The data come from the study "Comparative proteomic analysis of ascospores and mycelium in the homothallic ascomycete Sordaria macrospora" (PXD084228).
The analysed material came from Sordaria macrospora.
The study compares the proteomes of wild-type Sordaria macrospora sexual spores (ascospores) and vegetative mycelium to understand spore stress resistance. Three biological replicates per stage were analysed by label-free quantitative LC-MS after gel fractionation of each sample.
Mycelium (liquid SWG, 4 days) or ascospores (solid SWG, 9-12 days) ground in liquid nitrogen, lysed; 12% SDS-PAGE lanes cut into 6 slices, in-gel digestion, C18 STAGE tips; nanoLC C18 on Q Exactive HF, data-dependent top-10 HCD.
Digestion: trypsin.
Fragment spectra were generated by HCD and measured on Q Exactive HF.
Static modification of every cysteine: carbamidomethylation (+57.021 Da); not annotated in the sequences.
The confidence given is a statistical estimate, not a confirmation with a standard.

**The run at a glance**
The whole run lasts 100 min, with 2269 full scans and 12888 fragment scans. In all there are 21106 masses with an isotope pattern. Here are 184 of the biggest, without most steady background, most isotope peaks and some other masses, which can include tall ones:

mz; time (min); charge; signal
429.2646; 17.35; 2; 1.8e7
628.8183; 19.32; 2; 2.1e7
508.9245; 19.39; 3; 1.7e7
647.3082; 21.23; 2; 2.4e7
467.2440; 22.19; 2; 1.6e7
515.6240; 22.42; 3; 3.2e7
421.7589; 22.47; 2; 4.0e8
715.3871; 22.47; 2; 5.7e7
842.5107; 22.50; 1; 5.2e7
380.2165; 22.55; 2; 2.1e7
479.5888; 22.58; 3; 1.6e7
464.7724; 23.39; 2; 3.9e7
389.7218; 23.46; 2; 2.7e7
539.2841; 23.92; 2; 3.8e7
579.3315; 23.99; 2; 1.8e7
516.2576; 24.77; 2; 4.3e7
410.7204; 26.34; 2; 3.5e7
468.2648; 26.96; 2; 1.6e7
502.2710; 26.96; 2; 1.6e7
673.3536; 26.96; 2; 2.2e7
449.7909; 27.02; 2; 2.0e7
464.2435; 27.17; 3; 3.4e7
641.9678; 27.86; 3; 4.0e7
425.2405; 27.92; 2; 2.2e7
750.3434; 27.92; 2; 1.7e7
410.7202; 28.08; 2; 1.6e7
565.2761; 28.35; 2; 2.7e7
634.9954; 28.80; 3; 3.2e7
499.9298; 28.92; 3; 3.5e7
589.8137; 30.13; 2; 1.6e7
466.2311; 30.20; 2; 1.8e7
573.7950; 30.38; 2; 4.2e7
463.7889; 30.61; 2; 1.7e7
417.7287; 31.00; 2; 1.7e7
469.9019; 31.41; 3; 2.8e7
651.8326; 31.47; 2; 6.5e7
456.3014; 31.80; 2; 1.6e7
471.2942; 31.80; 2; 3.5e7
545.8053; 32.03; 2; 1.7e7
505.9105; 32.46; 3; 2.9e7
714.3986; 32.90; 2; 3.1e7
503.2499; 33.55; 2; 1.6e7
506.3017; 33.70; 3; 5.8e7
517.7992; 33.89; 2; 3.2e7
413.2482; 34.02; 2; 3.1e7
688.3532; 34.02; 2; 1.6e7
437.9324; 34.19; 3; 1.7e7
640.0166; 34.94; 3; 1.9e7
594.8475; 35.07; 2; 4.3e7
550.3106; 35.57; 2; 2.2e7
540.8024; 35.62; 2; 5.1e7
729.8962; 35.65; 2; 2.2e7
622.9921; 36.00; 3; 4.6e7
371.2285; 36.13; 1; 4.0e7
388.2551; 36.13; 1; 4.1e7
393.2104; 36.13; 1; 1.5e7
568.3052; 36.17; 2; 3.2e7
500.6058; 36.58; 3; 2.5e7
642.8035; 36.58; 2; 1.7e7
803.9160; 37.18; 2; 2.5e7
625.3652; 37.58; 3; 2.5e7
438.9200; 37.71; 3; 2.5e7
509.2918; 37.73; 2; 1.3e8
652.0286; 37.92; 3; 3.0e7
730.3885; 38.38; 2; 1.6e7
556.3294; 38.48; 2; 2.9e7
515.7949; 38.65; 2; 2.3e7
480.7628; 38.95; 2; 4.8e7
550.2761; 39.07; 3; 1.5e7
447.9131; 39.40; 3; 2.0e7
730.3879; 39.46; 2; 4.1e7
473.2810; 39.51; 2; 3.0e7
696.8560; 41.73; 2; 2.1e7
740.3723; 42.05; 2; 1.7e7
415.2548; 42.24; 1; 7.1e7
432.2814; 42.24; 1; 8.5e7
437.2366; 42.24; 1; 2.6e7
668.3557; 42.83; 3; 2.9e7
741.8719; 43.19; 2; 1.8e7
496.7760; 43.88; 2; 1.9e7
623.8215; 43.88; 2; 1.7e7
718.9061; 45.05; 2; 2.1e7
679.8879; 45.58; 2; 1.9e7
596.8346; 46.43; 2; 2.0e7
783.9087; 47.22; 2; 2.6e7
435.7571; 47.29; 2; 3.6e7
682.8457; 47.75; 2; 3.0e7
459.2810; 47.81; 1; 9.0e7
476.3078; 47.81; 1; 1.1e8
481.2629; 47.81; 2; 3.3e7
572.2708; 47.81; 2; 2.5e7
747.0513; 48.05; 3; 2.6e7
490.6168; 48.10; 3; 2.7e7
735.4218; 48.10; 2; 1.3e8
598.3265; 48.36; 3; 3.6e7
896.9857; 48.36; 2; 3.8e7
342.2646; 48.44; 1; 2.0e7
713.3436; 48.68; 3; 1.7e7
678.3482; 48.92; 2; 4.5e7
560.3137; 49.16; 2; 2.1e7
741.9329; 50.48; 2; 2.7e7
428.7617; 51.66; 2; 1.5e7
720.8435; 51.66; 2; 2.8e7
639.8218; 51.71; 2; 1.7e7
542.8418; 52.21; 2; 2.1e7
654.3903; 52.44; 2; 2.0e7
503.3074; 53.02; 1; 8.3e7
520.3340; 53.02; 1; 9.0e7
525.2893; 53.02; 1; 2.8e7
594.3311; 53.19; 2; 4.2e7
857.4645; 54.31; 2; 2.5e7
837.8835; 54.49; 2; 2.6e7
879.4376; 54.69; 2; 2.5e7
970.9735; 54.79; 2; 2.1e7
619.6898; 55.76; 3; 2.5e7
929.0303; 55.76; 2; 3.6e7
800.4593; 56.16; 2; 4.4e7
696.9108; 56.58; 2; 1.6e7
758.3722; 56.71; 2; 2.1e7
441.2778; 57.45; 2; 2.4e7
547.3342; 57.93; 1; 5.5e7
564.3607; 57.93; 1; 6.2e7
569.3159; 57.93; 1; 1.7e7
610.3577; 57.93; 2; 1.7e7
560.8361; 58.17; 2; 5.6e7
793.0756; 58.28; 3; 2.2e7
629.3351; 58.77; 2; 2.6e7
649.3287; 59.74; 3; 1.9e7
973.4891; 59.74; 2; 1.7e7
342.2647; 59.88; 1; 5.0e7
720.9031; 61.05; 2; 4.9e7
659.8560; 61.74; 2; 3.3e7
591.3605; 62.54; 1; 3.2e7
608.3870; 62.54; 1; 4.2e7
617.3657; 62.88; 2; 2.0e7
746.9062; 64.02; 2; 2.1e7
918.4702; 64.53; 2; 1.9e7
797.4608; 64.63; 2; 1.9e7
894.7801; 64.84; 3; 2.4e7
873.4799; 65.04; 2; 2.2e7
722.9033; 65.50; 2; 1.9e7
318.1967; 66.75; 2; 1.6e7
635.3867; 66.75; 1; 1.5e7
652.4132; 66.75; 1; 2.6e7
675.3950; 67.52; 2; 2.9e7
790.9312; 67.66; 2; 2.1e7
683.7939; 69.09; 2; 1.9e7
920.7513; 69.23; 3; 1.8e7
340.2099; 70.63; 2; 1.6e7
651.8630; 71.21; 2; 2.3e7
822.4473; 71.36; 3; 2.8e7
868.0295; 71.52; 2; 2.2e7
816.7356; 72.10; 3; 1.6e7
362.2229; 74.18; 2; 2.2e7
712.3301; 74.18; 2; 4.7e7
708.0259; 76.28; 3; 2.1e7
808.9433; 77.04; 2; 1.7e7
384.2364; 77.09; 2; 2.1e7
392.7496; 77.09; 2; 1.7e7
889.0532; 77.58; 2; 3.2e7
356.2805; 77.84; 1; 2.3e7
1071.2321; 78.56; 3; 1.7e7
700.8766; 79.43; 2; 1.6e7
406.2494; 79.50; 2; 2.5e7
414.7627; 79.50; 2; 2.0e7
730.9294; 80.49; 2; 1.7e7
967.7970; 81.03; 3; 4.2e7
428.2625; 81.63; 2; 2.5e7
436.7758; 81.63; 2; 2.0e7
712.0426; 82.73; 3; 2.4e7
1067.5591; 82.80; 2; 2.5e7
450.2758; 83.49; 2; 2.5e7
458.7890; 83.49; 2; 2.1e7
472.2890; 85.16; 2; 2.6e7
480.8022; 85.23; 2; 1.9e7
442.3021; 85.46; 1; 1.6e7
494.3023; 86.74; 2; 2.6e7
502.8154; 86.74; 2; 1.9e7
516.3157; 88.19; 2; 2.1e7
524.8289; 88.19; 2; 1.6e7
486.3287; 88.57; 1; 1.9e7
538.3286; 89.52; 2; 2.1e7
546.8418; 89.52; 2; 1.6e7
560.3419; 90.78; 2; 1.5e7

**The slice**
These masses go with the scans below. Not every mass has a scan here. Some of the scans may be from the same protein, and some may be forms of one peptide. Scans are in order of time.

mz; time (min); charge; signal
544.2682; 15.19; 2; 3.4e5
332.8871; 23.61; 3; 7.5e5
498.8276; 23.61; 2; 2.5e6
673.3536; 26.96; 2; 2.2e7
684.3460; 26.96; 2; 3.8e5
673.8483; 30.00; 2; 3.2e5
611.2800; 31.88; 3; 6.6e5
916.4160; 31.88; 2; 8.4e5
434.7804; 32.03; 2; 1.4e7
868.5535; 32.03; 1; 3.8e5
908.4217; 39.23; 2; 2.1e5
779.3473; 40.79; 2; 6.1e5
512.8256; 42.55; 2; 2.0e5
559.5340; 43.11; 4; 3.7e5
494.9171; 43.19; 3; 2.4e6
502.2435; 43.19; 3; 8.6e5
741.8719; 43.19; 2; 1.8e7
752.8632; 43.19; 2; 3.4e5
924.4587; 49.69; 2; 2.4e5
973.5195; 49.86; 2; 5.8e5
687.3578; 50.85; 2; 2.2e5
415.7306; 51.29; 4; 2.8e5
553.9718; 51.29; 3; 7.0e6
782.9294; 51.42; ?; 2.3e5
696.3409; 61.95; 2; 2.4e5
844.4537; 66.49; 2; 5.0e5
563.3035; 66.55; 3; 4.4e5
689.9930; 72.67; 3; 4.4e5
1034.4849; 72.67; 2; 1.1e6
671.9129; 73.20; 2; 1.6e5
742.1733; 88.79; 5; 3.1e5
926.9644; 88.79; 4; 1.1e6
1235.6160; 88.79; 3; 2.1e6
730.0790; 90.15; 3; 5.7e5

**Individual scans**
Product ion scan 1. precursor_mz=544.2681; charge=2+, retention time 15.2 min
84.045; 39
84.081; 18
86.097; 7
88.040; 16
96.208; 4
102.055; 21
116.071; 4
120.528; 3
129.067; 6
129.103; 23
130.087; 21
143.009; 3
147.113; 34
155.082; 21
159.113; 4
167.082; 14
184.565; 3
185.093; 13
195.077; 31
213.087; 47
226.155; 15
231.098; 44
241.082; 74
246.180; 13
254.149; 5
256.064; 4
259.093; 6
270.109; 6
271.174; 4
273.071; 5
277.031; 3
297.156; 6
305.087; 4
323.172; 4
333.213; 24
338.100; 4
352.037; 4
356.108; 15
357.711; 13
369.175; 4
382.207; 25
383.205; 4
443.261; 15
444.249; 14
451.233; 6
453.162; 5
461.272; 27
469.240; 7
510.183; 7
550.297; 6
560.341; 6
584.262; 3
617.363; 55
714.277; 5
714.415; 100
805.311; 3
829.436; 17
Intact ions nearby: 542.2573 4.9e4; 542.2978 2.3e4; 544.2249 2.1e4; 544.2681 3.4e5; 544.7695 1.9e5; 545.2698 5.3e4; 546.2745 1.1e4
Interpretation: EEDPGVQSVK, probability 99%
Ions assigned:
147.113 y1
246.180 y2
333.213 y3
461.272 y4
560.341 y5
617.363 y6
714.415 y7
357.711 y7^2+
829.436 y8
259.093 b2
129.103 y1-18
130.087 y1-17
443.261 y4-18
444.249 y4-17
241.082 b2-18
356.108 b3-18
453.162 b4-18
510.183 b5-18
102.055 a1
231.098 a2
155.082 internal PG
185.093 internal DP-28
213.087 internal DP
254.149 internal PGV
270.109 internal DPG
369.175 internal DPGV
382.207 internal PGVQ
469.240 internal PGVQS
84.045 immonium E-18
84.081 immonium K-17
88.040 immonium D

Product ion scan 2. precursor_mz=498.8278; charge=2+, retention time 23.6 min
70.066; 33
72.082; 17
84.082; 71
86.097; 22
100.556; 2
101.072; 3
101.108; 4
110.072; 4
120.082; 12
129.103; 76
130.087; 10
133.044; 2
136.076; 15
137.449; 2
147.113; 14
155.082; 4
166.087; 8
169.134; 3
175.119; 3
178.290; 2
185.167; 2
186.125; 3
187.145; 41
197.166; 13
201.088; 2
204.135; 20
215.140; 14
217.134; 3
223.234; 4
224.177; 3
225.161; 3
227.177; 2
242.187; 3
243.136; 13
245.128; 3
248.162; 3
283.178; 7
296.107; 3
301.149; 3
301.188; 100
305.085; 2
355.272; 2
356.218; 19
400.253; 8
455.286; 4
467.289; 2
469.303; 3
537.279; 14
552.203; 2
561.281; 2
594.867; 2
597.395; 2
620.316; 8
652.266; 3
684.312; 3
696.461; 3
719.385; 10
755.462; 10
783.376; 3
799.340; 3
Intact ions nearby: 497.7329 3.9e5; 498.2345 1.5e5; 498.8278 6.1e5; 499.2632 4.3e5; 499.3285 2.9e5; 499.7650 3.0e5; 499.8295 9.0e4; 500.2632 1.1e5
Interpretation: KILEIVPGK, probability 99%
Ions assigned:
147.113 y1
204.135 y2
301.188 y3
400.253 y4
755.462 y7
242.187 b2
355.272 b3
597.395 b5
696.461 b6
129.103 y1-18
130.087 y1-17
186.125 y2-18
283.178 y3-18
224.177 b2-18
225.161 b2-17
467.289 b4-17
101.108 a1
356.218 internal ILE
455.286 internal LEIV
469.303 internal ILEI
70.066 immonium P
72.082 immonium V
84.082 immonium K-17
86.097 immonium L/I

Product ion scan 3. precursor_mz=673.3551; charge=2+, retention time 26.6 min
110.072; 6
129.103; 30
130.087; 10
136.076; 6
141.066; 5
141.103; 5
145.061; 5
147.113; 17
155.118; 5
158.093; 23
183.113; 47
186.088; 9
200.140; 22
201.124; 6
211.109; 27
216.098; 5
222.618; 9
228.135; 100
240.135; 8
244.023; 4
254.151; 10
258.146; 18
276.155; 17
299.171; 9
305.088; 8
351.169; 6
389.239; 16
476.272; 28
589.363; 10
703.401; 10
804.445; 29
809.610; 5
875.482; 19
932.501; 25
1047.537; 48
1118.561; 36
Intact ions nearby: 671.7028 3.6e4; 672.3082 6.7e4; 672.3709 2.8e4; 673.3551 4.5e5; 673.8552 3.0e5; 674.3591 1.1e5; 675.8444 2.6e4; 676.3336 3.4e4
Interpretation: LNADGATNLSLEK, probability 99%
Ions assigned:
147.113 y1
276.155 y2
389.239 y3
476.272 y4
589.363 y5
703.401 y6
804.445 y7
875.482 y8
932.501 y9
1047.537 y10
1118.561 y11
228.135 b2
299.171 b3
129.103 y1-18
130.087 y1-17
258.146 y2-18
211.109 b2-17
200.140 a2
158.093 internal NA-28
183.113 internal LS-18
186.088 internal NA
201.124 internal LS
216.098 internal TN

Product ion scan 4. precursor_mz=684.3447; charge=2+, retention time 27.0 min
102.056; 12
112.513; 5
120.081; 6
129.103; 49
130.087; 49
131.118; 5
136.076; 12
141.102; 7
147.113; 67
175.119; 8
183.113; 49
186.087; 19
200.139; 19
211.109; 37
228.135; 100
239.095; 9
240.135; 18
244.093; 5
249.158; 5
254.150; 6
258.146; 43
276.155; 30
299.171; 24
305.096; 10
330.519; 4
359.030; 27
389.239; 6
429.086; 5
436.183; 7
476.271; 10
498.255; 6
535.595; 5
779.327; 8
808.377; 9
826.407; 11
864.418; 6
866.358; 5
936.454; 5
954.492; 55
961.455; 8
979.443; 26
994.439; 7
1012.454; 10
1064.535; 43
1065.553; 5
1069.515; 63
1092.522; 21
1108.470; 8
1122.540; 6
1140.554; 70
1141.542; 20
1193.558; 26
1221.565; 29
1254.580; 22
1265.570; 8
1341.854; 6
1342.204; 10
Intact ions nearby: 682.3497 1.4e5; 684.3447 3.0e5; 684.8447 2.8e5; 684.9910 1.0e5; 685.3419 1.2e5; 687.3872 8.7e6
Compared with scan 3, the neutral mass is about 21.98 Da heavier. The peaks in common include scan 3's b2, b3, y1, y2, y3 and y4. Moved by the same mass: scan 3's y10 to 1069.515, y11 to 1140.554.
Interpretation: LNADGATNLSLEK with a sodium ion in place of a proton (+21.982 Da); the site is not settled, probability 90%
Ions assigned:
147.113 y1
276.155 y2
389.239 y3
476.271 y4
1069.515 y10
1140.554 y11
1254.580 y12
228.135 b2
299.171 b3
436.183 b4
779.327 b8
979.443 b10
1092.522 b11
1221.565 b12
129.103 y1-18
130.087 y1-17
258.146 y2-18
1122.540 y11-18
211.109 b2-17
200.139 a2
1064.535 a11
186.087 internal NA
102.056 immonium E

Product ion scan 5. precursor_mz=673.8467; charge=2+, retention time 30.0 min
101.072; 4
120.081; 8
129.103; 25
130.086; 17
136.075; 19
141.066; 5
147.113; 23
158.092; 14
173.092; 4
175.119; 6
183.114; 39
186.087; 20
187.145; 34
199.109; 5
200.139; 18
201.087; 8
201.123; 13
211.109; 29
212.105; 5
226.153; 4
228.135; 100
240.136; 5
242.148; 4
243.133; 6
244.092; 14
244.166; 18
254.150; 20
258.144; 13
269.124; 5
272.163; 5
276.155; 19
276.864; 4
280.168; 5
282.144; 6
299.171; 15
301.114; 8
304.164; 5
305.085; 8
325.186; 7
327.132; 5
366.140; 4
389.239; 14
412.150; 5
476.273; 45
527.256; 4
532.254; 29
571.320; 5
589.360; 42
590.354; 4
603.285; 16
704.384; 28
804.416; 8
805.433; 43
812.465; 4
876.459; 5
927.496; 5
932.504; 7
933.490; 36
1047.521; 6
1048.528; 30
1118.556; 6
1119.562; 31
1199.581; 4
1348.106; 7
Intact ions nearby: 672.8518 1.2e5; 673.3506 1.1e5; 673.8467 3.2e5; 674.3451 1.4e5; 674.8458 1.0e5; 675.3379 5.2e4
Relative to scan 3, this peptide measures about 0.98 Da heavier. Recurring here: that scan's b2, b3, y1, y2, y3, y4 and y5. Moved by the same mass: that scan's y6 to 704.384, y7 to 805.433, y8 to 876.459, y9 to 933.490, y10 to 1048.528.
Interpretation: LNADGATN[Deamidated]LSLEK, probability 99%
Ions assigned:
147.113 y1
276.155 y2
389.239 y3
476.273 y4
589.360 y5
704.384 y6
805.433 y7
876.459 y8
933.490 y9
1048.528 y10
1119.562 y11
228.135 b2
299.171 b3
129.103 y1-18
130.086 y1-17
258.144 y2-18
211.109 b2-17
282.144 b3-17
200.139 a2
158.092 internal NA-28
173.092 internal AT
183.114 internal LS-18
186.087 internal NA
201.123 internal LS
243.133 internal LE
244.092 internal ADG
301.114 internal NAD

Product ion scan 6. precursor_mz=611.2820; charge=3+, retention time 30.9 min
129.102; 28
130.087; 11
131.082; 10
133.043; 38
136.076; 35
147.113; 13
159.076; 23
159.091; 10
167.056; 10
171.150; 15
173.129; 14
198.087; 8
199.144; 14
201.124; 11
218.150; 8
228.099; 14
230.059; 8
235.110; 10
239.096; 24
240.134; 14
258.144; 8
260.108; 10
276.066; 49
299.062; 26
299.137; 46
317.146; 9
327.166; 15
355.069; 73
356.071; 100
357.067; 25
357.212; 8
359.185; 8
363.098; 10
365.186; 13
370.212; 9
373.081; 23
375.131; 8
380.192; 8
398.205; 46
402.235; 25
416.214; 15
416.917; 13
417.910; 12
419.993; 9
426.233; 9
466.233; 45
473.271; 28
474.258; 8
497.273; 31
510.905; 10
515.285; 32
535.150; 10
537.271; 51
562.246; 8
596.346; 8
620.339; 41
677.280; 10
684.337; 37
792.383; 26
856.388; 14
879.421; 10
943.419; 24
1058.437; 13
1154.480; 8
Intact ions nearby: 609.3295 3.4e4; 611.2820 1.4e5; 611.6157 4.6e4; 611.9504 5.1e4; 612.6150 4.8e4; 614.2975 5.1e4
Interpretation: ASGTVVVCDSGDFATM[Oxidation]AK, probability 99%
Ions assigned:
147.113 y1
218.150 y2
365.186 y3
466.233 y4
537.271 y5
684.337 y6
856.388 y8
943.419 y9
1058.437 y10
159.076 b2
317.146 b4
416.214 b5
515.285 b6
129.102 y1-18
130.087 y1-17
201.124 y2-17
402.235 y4-64
473.271 y5-64
620.339 y6-64
792.383 y8-64
879.421 y9-64
1154.480 y11-64
198.087 b3-18
299.137 b4-18
398.205 b5-18
497.273 b6-18
596.346 b7-18
131.082 a2
240.134 internal GTV-18
258.144 internal GTV
357.212 internal GTVV
363.098 internal CDS
375.131 internal VCD
133.043 immonium C(cam)

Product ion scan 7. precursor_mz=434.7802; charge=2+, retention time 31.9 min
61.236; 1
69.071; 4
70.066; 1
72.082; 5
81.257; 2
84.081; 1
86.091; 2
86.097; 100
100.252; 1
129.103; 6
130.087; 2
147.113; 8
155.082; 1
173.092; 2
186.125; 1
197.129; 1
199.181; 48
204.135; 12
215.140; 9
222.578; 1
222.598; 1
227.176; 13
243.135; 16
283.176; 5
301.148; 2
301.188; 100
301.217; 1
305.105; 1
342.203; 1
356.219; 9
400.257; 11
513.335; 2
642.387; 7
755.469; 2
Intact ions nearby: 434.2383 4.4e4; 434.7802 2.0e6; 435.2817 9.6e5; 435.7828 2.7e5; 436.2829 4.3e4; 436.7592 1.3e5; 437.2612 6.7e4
Against scan 2, this peptide measures about 128.10 Da lighter. Recurring here: that scan's y1, y2, y3, y4 and y7. Moved by the same mass: that scan's b3 to 227.176 (b2 here).
Interpretation: ILEIVPGK, probability 99%
Ions assigned:
147.113 y1
204.135 y2
301.188 y3
400.257 y4
642.387 y6
755.469 y7
227.176 b2
356.219 b3
129.103 y1-18
130.087 y1-17
186.125 y2-18
283.176 y3-18
199.181 a2
155.082 internal PG
197.129 internal VP
215.140 internal LE-28
243.135 internal LE
342.203 internal EIV
70.066 immonium P
72.082 immonium V
84.081 immonium K-17
86.097 immonium L/I

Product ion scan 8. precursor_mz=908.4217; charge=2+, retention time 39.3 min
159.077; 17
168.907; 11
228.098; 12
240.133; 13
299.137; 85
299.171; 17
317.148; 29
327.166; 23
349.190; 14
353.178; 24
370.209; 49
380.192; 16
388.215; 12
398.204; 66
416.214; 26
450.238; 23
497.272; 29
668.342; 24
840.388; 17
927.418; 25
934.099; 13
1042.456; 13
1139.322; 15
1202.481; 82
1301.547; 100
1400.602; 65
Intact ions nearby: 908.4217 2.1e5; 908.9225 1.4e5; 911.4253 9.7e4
Compared with scan 6, the neutral mass is about 16.00 Da lighter. Shared peaks include that scan's b2, b4 and b5. Moved by the same mass: scan 6's y3 to 349.190, y4 to 450.238, y6 to 668.342, y8 to 840.388, y9 to 927.418.
Interpretation: ASGTVVVCDSGDFATMAK, probability 99%
Ions assigned:
349.190 y3
450.238 y4
668.342 y6
840.388 y8
927.418 y9
1042.456 y10
1202.481 y11
1301.547 y12
1400.602 y13
159.077 b2
317.148 b4
416.214 b5
299.137 b4-18
398.204 b5-18
497.272 b6-18

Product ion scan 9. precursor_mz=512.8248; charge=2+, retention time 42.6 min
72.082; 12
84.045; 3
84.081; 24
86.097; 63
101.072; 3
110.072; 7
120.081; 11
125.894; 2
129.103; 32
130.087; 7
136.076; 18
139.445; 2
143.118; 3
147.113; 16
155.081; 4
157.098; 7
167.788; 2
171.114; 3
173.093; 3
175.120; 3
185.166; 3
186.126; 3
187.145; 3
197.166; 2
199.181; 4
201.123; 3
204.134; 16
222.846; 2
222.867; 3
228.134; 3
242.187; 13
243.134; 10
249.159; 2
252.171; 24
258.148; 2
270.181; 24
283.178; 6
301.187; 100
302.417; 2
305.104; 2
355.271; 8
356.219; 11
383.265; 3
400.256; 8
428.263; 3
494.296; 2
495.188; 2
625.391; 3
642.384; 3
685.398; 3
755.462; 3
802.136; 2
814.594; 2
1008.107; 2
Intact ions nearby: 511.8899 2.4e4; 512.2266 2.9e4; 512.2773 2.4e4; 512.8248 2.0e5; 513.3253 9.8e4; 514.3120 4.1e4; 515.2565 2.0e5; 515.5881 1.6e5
Relative to scan 2, this peptide measures about 27.99 Da heavier. Shared peaks include scan 2's y1, y2, y3, y4 and y7. Moved by the same mass: that scan's b2 to 270.181, b3 to 383.265, b5 to 625.391.
Interpretation: [Formyl]-KILEIVPGK, probability 90%
Ions assigned:
147.113 y1
204.134 y2
301.187 y3
400.256 y4
642.384 y6
755.462 y7
157.098 b1
270.181 b2
383.265 b3
625.391 b5
130.087 y1-17
186.126 y2-18
283.178 y3-18
252.171 b2-18
494.296 b4-18
129.103 a1
242.187 a2
355.271 a3
155.081 internal PG
243.134 internal LE
356.219 internal ILE
72.082 immonium V
84.045 immonium E-18
84.081 immonium K-17
86.097 immonium L/I

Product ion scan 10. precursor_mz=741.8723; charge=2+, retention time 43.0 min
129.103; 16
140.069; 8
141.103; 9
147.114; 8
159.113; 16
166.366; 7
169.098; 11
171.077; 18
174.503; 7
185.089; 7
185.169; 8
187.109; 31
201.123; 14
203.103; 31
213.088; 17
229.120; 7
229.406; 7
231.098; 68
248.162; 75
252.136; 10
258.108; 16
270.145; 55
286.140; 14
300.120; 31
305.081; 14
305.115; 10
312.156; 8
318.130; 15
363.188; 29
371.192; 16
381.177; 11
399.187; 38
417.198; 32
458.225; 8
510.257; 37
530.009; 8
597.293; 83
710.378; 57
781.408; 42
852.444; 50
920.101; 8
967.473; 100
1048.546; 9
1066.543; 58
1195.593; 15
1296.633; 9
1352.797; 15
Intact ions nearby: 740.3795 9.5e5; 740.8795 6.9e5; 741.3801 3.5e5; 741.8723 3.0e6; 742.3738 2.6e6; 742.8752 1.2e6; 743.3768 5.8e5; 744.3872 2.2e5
Interpretation: VSTEVDAALSFDTK, probability 99%
Ions assigned:
147.114 y1
248.162 y2
363.188 y3
510.257 y4
597.293 y5
710.378 y6
781.408 y7
852.444 y8
967.473 y9
1066.543 y10
1195.593 y11
1296.633 y12
187.109 b2
417.198 b4
129.103 y1-18
1048.546 y10-18
169.098 b2-18
270.145 b3-18
399.187 b4-18
159.113 a2
201.123 internal LS
203.103 internal TE-28
213.088 internal TE-18
229.120 internal EV
231.098 internal TE
258.108 internal DAA
286.140 internal VDA
300.120 internal STE-18
318.130 internal STE
371.192 internal DAAL

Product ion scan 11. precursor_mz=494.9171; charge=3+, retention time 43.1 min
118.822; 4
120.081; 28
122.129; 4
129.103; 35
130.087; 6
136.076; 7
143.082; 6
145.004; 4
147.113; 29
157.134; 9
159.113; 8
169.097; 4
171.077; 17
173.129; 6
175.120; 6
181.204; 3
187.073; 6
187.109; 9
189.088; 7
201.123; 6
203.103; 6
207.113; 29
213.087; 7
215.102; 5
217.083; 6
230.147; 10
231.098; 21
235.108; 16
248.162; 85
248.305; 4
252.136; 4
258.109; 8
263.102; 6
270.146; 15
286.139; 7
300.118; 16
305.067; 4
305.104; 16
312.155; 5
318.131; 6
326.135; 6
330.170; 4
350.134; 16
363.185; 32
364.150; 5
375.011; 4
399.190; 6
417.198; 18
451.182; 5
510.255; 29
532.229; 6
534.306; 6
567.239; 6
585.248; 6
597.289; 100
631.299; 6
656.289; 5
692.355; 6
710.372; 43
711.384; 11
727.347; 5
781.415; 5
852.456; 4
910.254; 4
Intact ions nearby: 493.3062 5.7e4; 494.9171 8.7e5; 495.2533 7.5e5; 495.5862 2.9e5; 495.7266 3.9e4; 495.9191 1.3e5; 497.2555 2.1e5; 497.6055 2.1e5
The same neutral mass as scan 10, at another charge and at about the same time. The peaks in common include scan 10's y1, y2, y3, y4, y5, y6, y7 and y8.
Interpretation: VSTEVDAALSFDTK, probability 99%
Ions assigned:
147.113 y1
248.162 y2
363.185 y3
510.255 y4
597.289 y5
710.372 y6
781.415 y7
852.456 y8
187.109 b2
417.198 b4
631.299 b6
129.103 y1-18
130.087 y1-17
230.147 y2-18
692.355 y6-18
169.097 b2-18
270.146 b3-18
399.190 b4-18
159.113 a2
143.082 internal AA
171.077 internal ST-18
173.129 internal LS-28
187.073 internal DA
189.088 internal ST
201.123 internal LS
203.103 internal TE-28
207.113 internal SF-28
213.087 internal TE-18
215.102 internal VD
217.083 internal DT
231.098 internal TE
235.108 internal SF
258.109 internal DAA
263.102 internal FD
286.139 internal VDA
300.118 internal STE-18
312.155 internal TEV-18
318.131 internal STE
330.170 internal TEV
350.134 internal SFD
364.150 internal FDT
451.182 internal SFDT
120.081 immonium F

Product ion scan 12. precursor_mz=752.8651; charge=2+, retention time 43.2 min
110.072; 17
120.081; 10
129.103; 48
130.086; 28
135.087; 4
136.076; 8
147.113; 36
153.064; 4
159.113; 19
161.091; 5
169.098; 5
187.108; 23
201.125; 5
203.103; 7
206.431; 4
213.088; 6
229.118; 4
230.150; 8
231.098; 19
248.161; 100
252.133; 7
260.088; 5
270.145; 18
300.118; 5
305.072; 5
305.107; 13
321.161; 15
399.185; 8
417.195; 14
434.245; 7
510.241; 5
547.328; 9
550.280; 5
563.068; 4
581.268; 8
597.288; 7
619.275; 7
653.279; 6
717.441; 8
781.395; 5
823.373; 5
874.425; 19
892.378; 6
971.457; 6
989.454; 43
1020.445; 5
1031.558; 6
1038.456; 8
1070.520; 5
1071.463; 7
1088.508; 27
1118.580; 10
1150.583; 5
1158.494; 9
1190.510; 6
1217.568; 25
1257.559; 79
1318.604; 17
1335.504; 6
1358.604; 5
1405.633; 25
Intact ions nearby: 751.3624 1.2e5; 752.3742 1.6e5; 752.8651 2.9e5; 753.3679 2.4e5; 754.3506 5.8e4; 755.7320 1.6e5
Against scan 10, this peptide measures about 21.99 Da heavier. Shared peaks include scan 10's b2, b4, y1, y2, y5 and y7. Moved by the same mass: scan 10's y9 to 989.454, y10 to 1088.508, y11 to 1217.568, y12 to 1318.604.
Interpretation: VSTEVDAALSFDTK with a sodium ion in place of a proton (+21.982 Da) (unlocalised), probability 90%
Ions assigned:
147.113 y1
248.161 y2
597.288 y5
781.395 y7
989.454 y9
1088.508 y10
1217.568 y11
1318.604 y12
1405.633 y13
187.108 b2
417.195 b4
653.279 b6
1257.559 b12
1358.604 b13
129.103 y1-18
130.086 y1-17
230.150 y2-18
971.457 y9-18
1070.520 y10-18
169.098 b2-18
270.145 b3-18
399.185 b4-18
159.113 a2
201.125 internal LS
203.103 internal TE-28
213.088 internal TE-18
229.118 internal EV
231.098 internal TE
120.081 immonium F

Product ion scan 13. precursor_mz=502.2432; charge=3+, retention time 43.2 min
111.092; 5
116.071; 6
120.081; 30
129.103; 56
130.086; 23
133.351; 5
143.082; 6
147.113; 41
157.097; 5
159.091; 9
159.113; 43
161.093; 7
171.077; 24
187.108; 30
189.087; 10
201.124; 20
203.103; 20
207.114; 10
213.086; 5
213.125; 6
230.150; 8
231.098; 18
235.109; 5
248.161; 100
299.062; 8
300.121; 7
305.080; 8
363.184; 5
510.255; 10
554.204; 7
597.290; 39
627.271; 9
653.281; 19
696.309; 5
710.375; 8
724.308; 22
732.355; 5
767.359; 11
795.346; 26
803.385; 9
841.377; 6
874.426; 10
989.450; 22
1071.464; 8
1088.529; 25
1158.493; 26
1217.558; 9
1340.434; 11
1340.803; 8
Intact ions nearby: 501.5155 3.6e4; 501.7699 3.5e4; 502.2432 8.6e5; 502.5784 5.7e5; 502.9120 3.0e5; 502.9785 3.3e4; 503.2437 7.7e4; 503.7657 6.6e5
The same neutral mass as scan 12, in a different charge state and at about the same time. The peaks in common include that scan's b2, b6, y1, y2, y5, y9, y10 and y11.
Interpretation: VSTEVDAALSFDTK + a sodium ion in place of a proton (+21.982 Da) (site open), probability 90%
Ions assigned:
147.113 y1
248.161 y2
363.184 y3
510.255 y4
597.290 y5
710.375 y6
989.450 y9
1088.529 y10
1217.558 y11
187.108 b2
653.281 b6
724.308 b7
795.346 b8
129.103 y1-18
130.086 y1-17
230.150 y2-18
116.071 y2-17^2+
159.113 a2
767.359 a8
143.082 internal AA
161.093 internal ST-28
171.077 internal ST-18
189.087 internal ST
201.124 internal LS
203.103 internal TE-28
207.114 internal SF-28
213.086 internal TE-18
231.098 internal TE
235.109 internal SF
120.081 immonium F

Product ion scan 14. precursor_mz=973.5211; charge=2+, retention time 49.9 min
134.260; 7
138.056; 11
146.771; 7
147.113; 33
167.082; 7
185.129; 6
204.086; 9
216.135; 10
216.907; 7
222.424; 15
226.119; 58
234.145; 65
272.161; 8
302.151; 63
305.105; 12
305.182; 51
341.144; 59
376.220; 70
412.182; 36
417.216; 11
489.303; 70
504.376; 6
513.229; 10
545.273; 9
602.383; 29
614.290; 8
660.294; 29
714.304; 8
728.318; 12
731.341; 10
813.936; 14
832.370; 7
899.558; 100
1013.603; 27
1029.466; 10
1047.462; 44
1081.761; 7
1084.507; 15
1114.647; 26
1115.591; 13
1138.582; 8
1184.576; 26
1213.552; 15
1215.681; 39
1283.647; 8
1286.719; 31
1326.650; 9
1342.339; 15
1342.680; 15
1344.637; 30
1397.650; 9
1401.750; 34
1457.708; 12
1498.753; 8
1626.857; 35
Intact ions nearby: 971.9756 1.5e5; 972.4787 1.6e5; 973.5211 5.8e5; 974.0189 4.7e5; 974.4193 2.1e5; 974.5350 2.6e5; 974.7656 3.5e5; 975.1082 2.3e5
Interpretation: [Formyl]-YKPQDATTNPSLILAASK, probability 90%
Ions assigned:
147.113 y1
234.145 y2
305.182 y3
376.220 y4
489.303 y5
602.383 y6
899.558 y9
1013.603 y10
1114.647 y11
1215.681 y12
1286.719 y13
1401.750 y14
1626.857 y16
813.936 y16^2+
417.216 b3
545.273 b4
660.294 b5
731.341 b6
832.370 b7
1047.462 b9
1344.637 b12
1457.708 b13
216.135 y2-18
302.151 b2-18
714.304 b6-17
1029.466 b9-18
1213.552 b11-18
1326.650 b12-18
185.129 internal LA
226.119 internal PQ
341.144 internal PQD
412.182 internal PQDA
513.229 internal PQDAT

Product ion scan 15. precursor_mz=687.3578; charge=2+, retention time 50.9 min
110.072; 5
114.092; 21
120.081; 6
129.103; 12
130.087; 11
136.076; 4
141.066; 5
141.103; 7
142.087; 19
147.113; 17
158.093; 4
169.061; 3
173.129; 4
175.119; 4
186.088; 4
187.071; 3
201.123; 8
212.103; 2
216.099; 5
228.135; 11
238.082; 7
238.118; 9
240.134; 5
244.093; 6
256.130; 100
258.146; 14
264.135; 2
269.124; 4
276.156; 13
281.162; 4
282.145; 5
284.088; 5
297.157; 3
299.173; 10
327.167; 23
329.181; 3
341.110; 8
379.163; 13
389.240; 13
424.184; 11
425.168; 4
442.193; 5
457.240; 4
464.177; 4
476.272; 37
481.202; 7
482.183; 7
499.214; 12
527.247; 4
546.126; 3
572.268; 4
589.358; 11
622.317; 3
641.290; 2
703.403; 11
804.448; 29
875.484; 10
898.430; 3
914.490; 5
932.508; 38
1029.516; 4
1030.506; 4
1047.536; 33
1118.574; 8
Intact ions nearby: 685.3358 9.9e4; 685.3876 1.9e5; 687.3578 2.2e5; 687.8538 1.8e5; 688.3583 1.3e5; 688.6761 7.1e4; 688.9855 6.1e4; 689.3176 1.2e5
Against scan 3, this peptide measures about 28.01 Da heavier. The peaks in common include that scan's y4, y5, y6, y7, y8, y9, y10 and y11.
Interpretation: [Formyl]-LNADGATNLSLEK, probability 85%; else other, probability 15%
Ions assigned:
147.113 y1
276.156 y2
389.240 y3
476.272 y4
589.358 y5
703.403 y6
804.448 y7
875.484 y8
932.508 y9
1047.536 y10
1118.574 y11
142.087 b1
256.130 b2
327.167 b3
442.193 b4
499.214 b5
898.430 b9
129.103 y1-18
130.087 y1-17
258.146 y2-18
914.490 y9-18
1029.516 y10-18
1030.506 y10-17
238.118 b2-18
424.184 b4-18
425.168 b4-17
481.202 b5-18
114.092 a1
228.135 a2
299.173 a3
158.093 internal NA-28
173.129 internal LS-28
186.088 internal NA
187.071 internal AD
201.123 internal LS
216.099 internal TN
244.093 internal ADG
329.181 internal TNL

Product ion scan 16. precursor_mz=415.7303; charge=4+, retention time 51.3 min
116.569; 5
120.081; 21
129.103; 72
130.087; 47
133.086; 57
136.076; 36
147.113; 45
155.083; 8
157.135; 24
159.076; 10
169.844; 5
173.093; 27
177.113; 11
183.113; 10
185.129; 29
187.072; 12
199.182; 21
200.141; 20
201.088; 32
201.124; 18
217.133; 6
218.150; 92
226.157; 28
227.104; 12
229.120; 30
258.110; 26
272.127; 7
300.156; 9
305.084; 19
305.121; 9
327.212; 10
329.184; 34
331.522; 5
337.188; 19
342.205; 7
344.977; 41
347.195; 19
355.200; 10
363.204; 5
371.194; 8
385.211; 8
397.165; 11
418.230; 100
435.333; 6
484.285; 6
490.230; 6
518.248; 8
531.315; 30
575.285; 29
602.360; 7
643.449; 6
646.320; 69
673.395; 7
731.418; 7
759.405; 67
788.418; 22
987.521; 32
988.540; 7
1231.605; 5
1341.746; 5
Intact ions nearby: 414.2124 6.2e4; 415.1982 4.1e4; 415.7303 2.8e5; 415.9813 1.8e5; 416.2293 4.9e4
Interpretation: KPEYGALLDAAIAEAK, probability 99%
Ions assigned:
147.113 y1
218.150 y2
347.195 y3
418.230 y4
531.315 y5
602.360 y6
673.395 y7
788.418 y8
226.157 b2
355.200 b3
575.285 b5
646.320 b6
759.405 b7
987.521 b9
129.103 y1-18
130.087 y1-17
200.141 y2-18
201.124 y2-17
329.184 y3-18
337.188 b3-18
157.135 internal AL-28
159.076 internal DA-28
173.093 internal AE-28
185.129 internal AL
187.072 internal DA
201.088 internal AE
227.104 internal PE
229.120 internal LD
258.110 internal DAA
272.127 internal AEA
300.156 internal LDA
342.205 internal LLD
371.194 internal LDAA
385.211 internal AIAE
136.076 immonium Y

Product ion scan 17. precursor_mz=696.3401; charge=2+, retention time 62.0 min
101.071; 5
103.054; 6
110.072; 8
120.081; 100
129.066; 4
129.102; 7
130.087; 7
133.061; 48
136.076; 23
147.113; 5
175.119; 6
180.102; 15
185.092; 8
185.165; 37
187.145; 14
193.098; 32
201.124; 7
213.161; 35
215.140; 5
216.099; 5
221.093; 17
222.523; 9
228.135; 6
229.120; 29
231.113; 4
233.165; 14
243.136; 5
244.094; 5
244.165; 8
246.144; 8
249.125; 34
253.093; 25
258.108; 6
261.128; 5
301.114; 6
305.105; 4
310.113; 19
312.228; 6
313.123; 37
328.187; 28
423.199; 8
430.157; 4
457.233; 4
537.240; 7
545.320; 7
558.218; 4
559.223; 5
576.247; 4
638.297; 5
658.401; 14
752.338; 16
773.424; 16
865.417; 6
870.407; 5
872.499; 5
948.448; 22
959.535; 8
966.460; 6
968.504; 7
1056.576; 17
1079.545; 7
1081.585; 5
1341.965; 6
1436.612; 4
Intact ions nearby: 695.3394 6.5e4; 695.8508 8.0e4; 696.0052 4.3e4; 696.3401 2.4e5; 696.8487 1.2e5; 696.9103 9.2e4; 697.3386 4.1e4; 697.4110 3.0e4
Interpretation: DHGINTNLTLM[Oxidation]F, probability 99%
Ions assigned:
313.123 y2
253.093 b2
310.113 b3
423.199 b4
537.240 b5
638.297 b6
752.338 b7
865.417 b8
966.460 b9
1079.545 b10
249.125 y2-64
948.448 b9-18
110.072 immonium H
120.081 immonium F

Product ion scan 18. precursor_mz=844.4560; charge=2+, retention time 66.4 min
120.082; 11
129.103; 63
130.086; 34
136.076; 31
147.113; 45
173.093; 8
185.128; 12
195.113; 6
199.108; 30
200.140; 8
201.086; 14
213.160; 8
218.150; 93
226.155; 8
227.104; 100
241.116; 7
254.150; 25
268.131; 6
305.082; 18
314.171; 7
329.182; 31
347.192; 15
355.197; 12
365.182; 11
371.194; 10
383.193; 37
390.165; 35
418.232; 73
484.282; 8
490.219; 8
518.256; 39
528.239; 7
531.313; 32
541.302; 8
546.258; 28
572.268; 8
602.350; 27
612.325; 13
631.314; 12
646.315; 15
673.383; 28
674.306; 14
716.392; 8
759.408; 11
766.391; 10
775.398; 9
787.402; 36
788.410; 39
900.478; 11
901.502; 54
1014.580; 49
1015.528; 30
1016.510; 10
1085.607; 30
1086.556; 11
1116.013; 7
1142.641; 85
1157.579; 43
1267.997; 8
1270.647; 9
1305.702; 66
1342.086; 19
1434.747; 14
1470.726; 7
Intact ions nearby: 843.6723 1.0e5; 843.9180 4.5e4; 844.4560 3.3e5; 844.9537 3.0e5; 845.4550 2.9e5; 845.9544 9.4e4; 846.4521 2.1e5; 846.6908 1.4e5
Relative to scan 16, the neutral mass is about 28.01 Da heavier. The peaks in common include scan 16's y1, y2, y3, y4, y5, y6, y7 and y8. Moved by the same mass: scan 16's b7 to 787.402, b9 to 1015.528.
Interpretation: [Formyl]-KPEYGALLDAAIAEAK, probability 75%; else other, probability 25%
Ions assigned:
147.113 y1
218.150 y2
347.192 y3
418.232 y4
531.313 y5
602.350 y6
673.383 y7
788.410 y8
901.502 y9
1014.580 y10
1085.607 y11
1142.641 y12
1305.702 y13
1434.747 y14
766.391 y15^2+
254.150 b2
383.193 b3
546.258 b4
674.306 b6
787.402 b7
900.478 b8
1015.528 b9
1086.556 b10
1157.579 b11
1270.647 b12
1470.726 b14
130.086 y1-17
200.140 y2-18
329.182 y3-18
365.182 b3-18
528.239 b4-18
129.103 a1
226.155 a2
355.197 a3
518.256 a4
646.315 a6
173.093 internal AE-28
185.128 internal AL
199.108 internal PE-28
201.086 internal AE
227.104 internal PE
314.171 internal IAE
371.194 internal LDAA
390.165 internal PEY
136.076 immonium Y

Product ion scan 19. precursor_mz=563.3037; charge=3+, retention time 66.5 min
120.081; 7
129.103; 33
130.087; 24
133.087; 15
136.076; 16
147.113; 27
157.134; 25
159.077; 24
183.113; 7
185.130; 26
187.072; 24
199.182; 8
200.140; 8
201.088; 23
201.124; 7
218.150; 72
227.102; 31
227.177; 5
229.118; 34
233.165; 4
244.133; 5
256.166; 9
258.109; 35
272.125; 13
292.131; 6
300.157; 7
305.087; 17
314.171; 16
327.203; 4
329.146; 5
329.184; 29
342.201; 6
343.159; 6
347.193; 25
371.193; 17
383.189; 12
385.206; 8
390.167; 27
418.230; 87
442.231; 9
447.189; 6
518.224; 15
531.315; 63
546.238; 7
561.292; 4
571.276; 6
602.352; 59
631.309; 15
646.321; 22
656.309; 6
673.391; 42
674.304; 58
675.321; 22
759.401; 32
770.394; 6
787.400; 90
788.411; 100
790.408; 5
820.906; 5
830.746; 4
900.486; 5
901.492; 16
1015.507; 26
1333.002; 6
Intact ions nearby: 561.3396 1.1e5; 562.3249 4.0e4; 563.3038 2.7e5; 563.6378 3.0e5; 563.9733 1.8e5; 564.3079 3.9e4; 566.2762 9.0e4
Against scan 16, the neutral mass is about 28.00 Da heavier. Shared peaks include scan 16's y1, y2, y3, y4, y5, y6, y7 and y8. Shifted by that mass: scan 16's b3 to 383.189, b7 to 787.400, b9 to 1015.507.
Interpretation: [Formyl]-KPEYGALLDAAIAEAK, probability 70%; else other, probability 30%
Ions assigned:
147.113 y1
218.150 y2
347.193 y3
418.230 y4
531.315 y5
602.352 y6
673.391 y7
788.411 y8
901.492 y9
383.189 b3
787.400 b7
900.486 b8
1015.507 b9
130.087 y1-17
200.140 y2-18
201.124 y2-17
329.184 y3-18
656.309 b6-18
329.146 b6-17^2+
442.231 b8-17^2+
129.103 a1
759.401 a7
157.134 internal AL-28
159.077 internal DA-28
185.130 internal AL
187.072 internal DA
199.182 internal LL-28
201.088 internal AE
227.102 internal PE
227.177 internal LL
229.118 internal LD
256.166 internal AAI
258.109 internal DAA
272.125 internal AEA
292.131 internal YGA
300.157 internal LDA
314.171 internal IAE
327.203 internal AAIA
342.201 internal LLD
371.193 internal LDAA
385.206 internal AIAE
390.167 internal PEY
447.189 internal PEYG
518.224 internal PEYGA
631.309 internal PEYGAL
136.076 immonium Y

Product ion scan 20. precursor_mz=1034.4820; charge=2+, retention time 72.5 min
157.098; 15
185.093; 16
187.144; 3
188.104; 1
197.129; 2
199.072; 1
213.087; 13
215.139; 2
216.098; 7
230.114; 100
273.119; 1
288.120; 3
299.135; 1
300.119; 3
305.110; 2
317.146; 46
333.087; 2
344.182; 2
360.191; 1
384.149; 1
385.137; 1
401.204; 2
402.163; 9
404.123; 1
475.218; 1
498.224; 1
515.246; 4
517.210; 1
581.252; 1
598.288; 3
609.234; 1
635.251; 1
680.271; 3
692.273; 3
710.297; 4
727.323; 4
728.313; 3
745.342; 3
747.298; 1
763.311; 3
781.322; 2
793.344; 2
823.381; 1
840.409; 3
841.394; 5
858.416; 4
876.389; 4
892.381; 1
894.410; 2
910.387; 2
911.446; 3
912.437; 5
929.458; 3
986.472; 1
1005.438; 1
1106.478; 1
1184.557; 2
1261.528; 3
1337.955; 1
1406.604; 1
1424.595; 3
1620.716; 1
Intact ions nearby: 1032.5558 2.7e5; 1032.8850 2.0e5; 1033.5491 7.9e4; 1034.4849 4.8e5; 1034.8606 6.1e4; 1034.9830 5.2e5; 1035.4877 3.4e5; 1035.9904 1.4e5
Interpretation: NTGEITELAGCDYLTISPN, probability 99%
Ions assigned:
230.114 y2
317.146 y3
216.098 b2
273.119 b3
402.163 b4
515.246 b5
745.342 b7
858.416 b8
929.458 b9
986.472 b10
1261.528 b12
1424.595 b13
213.087 y2-17
299.135 y3-18
300.119 y3-17
199.072 b2-17
384.149 b4-18
385.137 b4-17
498.224 b5-17
598.288 b6-18
727.323 b7-18
728.313 b7-17
840.409 b8-18
841.394 b8-17
911.446 b9-18
912.437 b9-17
1406.604 b13-18
1620.716 b15-18
188.104 a2
157.098 internal SP-28
185.093 internal SP
187.144 internal IT-28
197.129 internal IT-18
215.139 internal IT
288.120 internal TGE
333.087 internal GCD
344.182 internal EIT
401.204 internal TGEI
404.123 internal AGCD

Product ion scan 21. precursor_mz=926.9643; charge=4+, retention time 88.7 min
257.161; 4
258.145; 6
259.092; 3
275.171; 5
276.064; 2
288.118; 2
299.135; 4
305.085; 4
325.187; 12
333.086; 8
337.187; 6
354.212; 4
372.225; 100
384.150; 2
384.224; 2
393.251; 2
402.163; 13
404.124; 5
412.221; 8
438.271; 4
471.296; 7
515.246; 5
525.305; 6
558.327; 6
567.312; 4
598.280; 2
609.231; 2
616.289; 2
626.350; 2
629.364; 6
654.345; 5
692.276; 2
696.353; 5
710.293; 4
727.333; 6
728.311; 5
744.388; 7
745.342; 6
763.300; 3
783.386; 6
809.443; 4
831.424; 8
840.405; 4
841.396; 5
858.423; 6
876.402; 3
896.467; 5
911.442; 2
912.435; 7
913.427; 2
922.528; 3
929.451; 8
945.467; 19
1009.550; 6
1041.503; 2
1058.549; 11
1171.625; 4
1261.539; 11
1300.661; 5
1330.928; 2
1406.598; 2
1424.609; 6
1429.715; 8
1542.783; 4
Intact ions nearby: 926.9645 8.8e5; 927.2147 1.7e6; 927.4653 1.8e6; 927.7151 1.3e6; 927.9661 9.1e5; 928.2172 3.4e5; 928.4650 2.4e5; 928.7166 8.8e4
Compared with scan 20, the neutral mass is about 1636.88 Da heavier. Recurring here: scan 20's b4, b5, b7, b8, b9, b12 and b13.
Interpretation: NTGEITELAGCDYLTISPNLLEELLNSDASVPQK, probability 99%
Ions assigned:
275.171 y2
372.225 y3
471.296 y4
558.327 y5
629.364 y6
744.388 y7
831.424 y8
945.467 y9
1058.549 y10
1171.625 y11
1300.661 y12
1429.715 y13
1542.783 y14
402.163 b4
515.246 b5
616.289 b6
745.342 b7
858.423 b8
929.451 b9
1261.539 b12
1424.609 b13
257.161 y2-18
258.145 y2-17
354.212 y3-18
384.150 b4-18
598.280 b6-18
727.333 b7-18
728.311 b7-17
840.405 b8-18
841.396 b8-17
911.442 b9-18
912.435 b9-17
1406.598 b13-18
259.092 internal EE
276.064 internal CD
288.118 internal TGE
299.135 internal SPN
325.187 internal PNL
333.086 internal GCD
404.124 internal AGCD
412.221 internal ISPN
438.271 internal PNLL
567.312 internal PNLLE
696.353 internal PNLLEE

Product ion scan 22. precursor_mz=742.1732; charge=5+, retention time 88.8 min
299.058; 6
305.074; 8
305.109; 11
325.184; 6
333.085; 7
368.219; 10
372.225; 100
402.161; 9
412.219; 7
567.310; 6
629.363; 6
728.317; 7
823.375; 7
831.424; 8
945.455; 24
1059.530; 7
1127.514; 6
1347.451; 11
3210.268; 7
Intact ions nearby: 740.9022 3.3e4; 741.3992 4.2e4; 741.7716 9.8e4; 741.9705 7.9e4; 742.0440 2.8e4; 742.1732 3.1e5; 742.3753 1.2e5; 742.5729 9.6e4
Interpretation: NTGEITELAGCDYLTISPNLLEELLNSDASVPQK selected as M+2, probability 50%; else NTGEITELAGCDYLTISPN[Deamidated]LLEELLNSDASVPQK selected as M+1, probability 5%; else other, probability 45%
The extra dalton could be deamidation or an isotope peak.
Ions assigned, assuming the first:
372.225 y3
629.363 y6
831.424 y8
945.455 y9
402.161 b4
728.317 b7-17
333.085 internal GCD
412.219 internal ISPN

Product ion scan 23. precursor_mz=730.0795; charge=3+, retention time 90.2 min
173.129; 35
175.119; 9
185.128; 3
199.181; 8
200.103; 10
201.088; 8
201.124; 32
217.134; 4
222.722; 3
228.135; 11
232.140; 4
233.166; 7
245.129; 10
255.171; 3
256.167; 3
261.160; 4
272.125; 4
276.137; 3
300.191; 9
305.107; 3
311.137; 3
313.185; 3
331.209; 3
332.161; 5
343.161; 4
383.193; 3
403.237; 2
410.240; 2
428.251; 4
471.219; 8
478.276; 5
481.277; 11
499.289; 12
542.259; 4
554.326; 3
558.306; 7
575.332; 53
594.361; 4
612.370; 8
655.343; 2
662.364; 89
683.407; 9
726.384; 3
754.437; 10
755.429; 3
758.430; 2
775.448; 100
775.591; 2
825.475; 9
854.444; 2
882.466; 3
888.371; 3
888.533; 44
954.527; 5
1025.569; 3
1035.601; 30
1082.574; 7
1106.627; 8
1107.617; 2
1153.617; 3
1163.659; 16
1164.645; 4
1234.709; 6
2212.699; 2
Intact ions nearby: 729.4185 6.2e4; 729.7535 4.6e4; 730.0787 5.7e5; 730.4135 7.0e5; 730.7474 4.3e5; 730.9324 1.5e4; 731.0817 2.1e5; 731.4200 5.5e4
Interpretation: SLVQAIAAAEAGAFLISPFVGR, probability 99%
Ions assigned:
175.119 y1
232.140 y2
331.209 y3
478.276 y4
575.332 y5
662.364 y6
775.448 y7
888.533 y8
1035.601 y9
1106.627 y10
1163.659 y11
1234.709 y12
201.124 b2
300.191 b3
428.251 b4
499.289 b5
612.370 b6
683.407 b7
754.437 b8
825.475 b9
954.527 b10
1025.569 b11
1082.574 b12
1153.617 b13
558.306 y5-17
758.430 y7-17
410.240 b4-18
481.277 b5-18
594.361 b6-18
173.129 a2
185.128 internal AI
200.103 internal QA
201.088 internal AE
217.134 internal PF-28
228.135 internal VQ
233.166 internal FL-28
245.129 internal PF
256.167 internal AIA
261.160 internal FL
272.125 internal AAE
276.137 internal GAF
313.185 internal QAI
332.161 internal SPF
343.161 internal AAAE

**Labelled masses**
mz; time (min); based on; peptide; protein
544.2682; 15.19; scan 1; EEDPGVQSVK; Transaldolase (A0A8S9A325)
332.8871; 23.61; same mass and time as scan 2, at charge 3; KILEIVPGK; Transaldolase (A0A8S9A325)
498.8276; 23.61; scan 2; KILEIVPGK; Transaldolase (A0A8S9A325)
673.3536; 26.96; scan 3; LNADGATNLSLEK; Transaldolase (A0A8S9A325)
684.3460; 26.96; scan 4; LNADGATNLSLEK and a sodium ion in place of a proton (+21.982 Da), position not fixed by the fragments; Transaldolase (A0A8S9A325)
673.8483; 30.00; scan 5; LNADGATN[Deamidated]LSLEK; Transaldolase (A0A8S9A325)
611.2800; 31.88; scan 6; ASGTVVVCDSGDFATM[Oxidation]AK; Transaldolase (A0A8S9A325)
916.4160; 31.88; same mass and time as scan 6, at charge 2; ASGTVVVCDSGDFATM[Oxidation]AK; Transaldolase (A0A8S9A325)
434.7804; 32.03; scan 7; ILEIVPGK; Transaldolase (A0A8S9A325)
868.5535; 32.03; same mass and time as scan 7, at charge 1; ILEIVPGK; Transaldolase (A0A8S9A325)
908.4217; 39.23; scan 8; ASGTVVVCDSGDFATMAK; Transaldolase (A0A8S9A325)
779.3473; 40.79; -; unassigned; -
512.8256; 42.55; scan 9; [Formyl]-KILEIVPGK; Transaldolase (A0A8S9A325)
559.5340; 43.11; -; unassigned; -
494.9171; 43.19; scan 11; VSTEVDAALSFDTK; Transaldolase (A0A8S9A325)
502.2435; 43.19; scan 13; VSTEVDAALSFDTK with a sodium ion in place of a proton (+21.982 Da) (unlocalised); Transaldolase (A0A8S9A325)
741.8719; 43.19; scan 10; VSTEVDAALSFDTK; Transaldolase (A0A8S9A325)
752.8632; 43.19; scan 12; VSTEVDAALSFDTK, carrying a sodium ion in place of a proton (+21.982 Da) at an undetermined site; Transaldolase (A0A8S9A325)
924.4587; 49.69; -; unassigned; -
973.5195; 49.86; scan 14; [Formyl]-YKPQDATTNPSLILAASK; Transaldolase (A0A8S9A325)
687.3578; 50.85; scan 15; [Formyl]-LNADGATNLSLEK; Transaldolase (A0A8S9A325)
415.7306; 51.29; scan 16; KPEYGALLDAAIAEAK; Transaldolase (A0A8S9A325)
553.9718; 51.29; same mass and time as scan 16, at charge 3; KPEYGALLDAAIAEAK; Transaldolase (A0A8S9A325)
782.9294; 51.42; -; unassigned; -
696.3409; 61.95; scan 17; DHGINTNLTLM[Oxidation]F; Transaldolase (A0A8S9A325)
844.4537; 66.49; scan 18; [Formyl]-KPEYGALLDAAIAEAK (uncertain); Transaldolase (A0A8S9A325), if the peptide is right
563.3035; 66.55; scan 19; [Formyl]-KPEYGALLDAAIAEAK (uncertain); Transaldolase (A0A8S9A325), if the peptide is right
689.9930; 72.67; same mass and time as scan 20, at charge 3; NTGEITELAGCDYLTISPN; Transaldolase (A0A8S9A325)
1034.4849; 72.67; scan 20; NTGEITELAGCDYLTISPN; Transaldolase (A0A8S9A325)
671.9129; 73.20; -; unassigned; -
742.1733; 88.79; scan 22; NTGEITELAGCDYLTISPNLLEELLNSDASVPQK selected as M+2 (uncertain); Transaldolase (A0A8S9A325), if the peptide is right
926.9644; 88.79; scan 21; NTGEITELAGCDYLTISPNLLEELLNSDASVPQK; Transaldolase (A0A8S9A325)
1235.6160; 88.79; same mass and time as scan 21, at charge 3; NTGEITELAGCDYLTISPNLLEELLNSDASVPQK; Transaldolase (A0A8S9A325)
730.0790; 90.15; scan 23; SLVQAIAAAEAGAFLISPFVGR; Transaldolase (A0A8S9A325)

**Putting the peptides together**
- Scans 1, 2, 3, 4, 5, 6, 7, 8, 9, 10, 11, 12, 13, 14, 15, 16, 17, 20, 21 and 23: 12 peptides of Transaldolase (SMACR_05032, A0A8S9A325). These scans cover residues 10-61, 85-107, 150-183, 199-208 and 230-276 of its 324 residues. Scans 18, 19 and 22 may belong here too.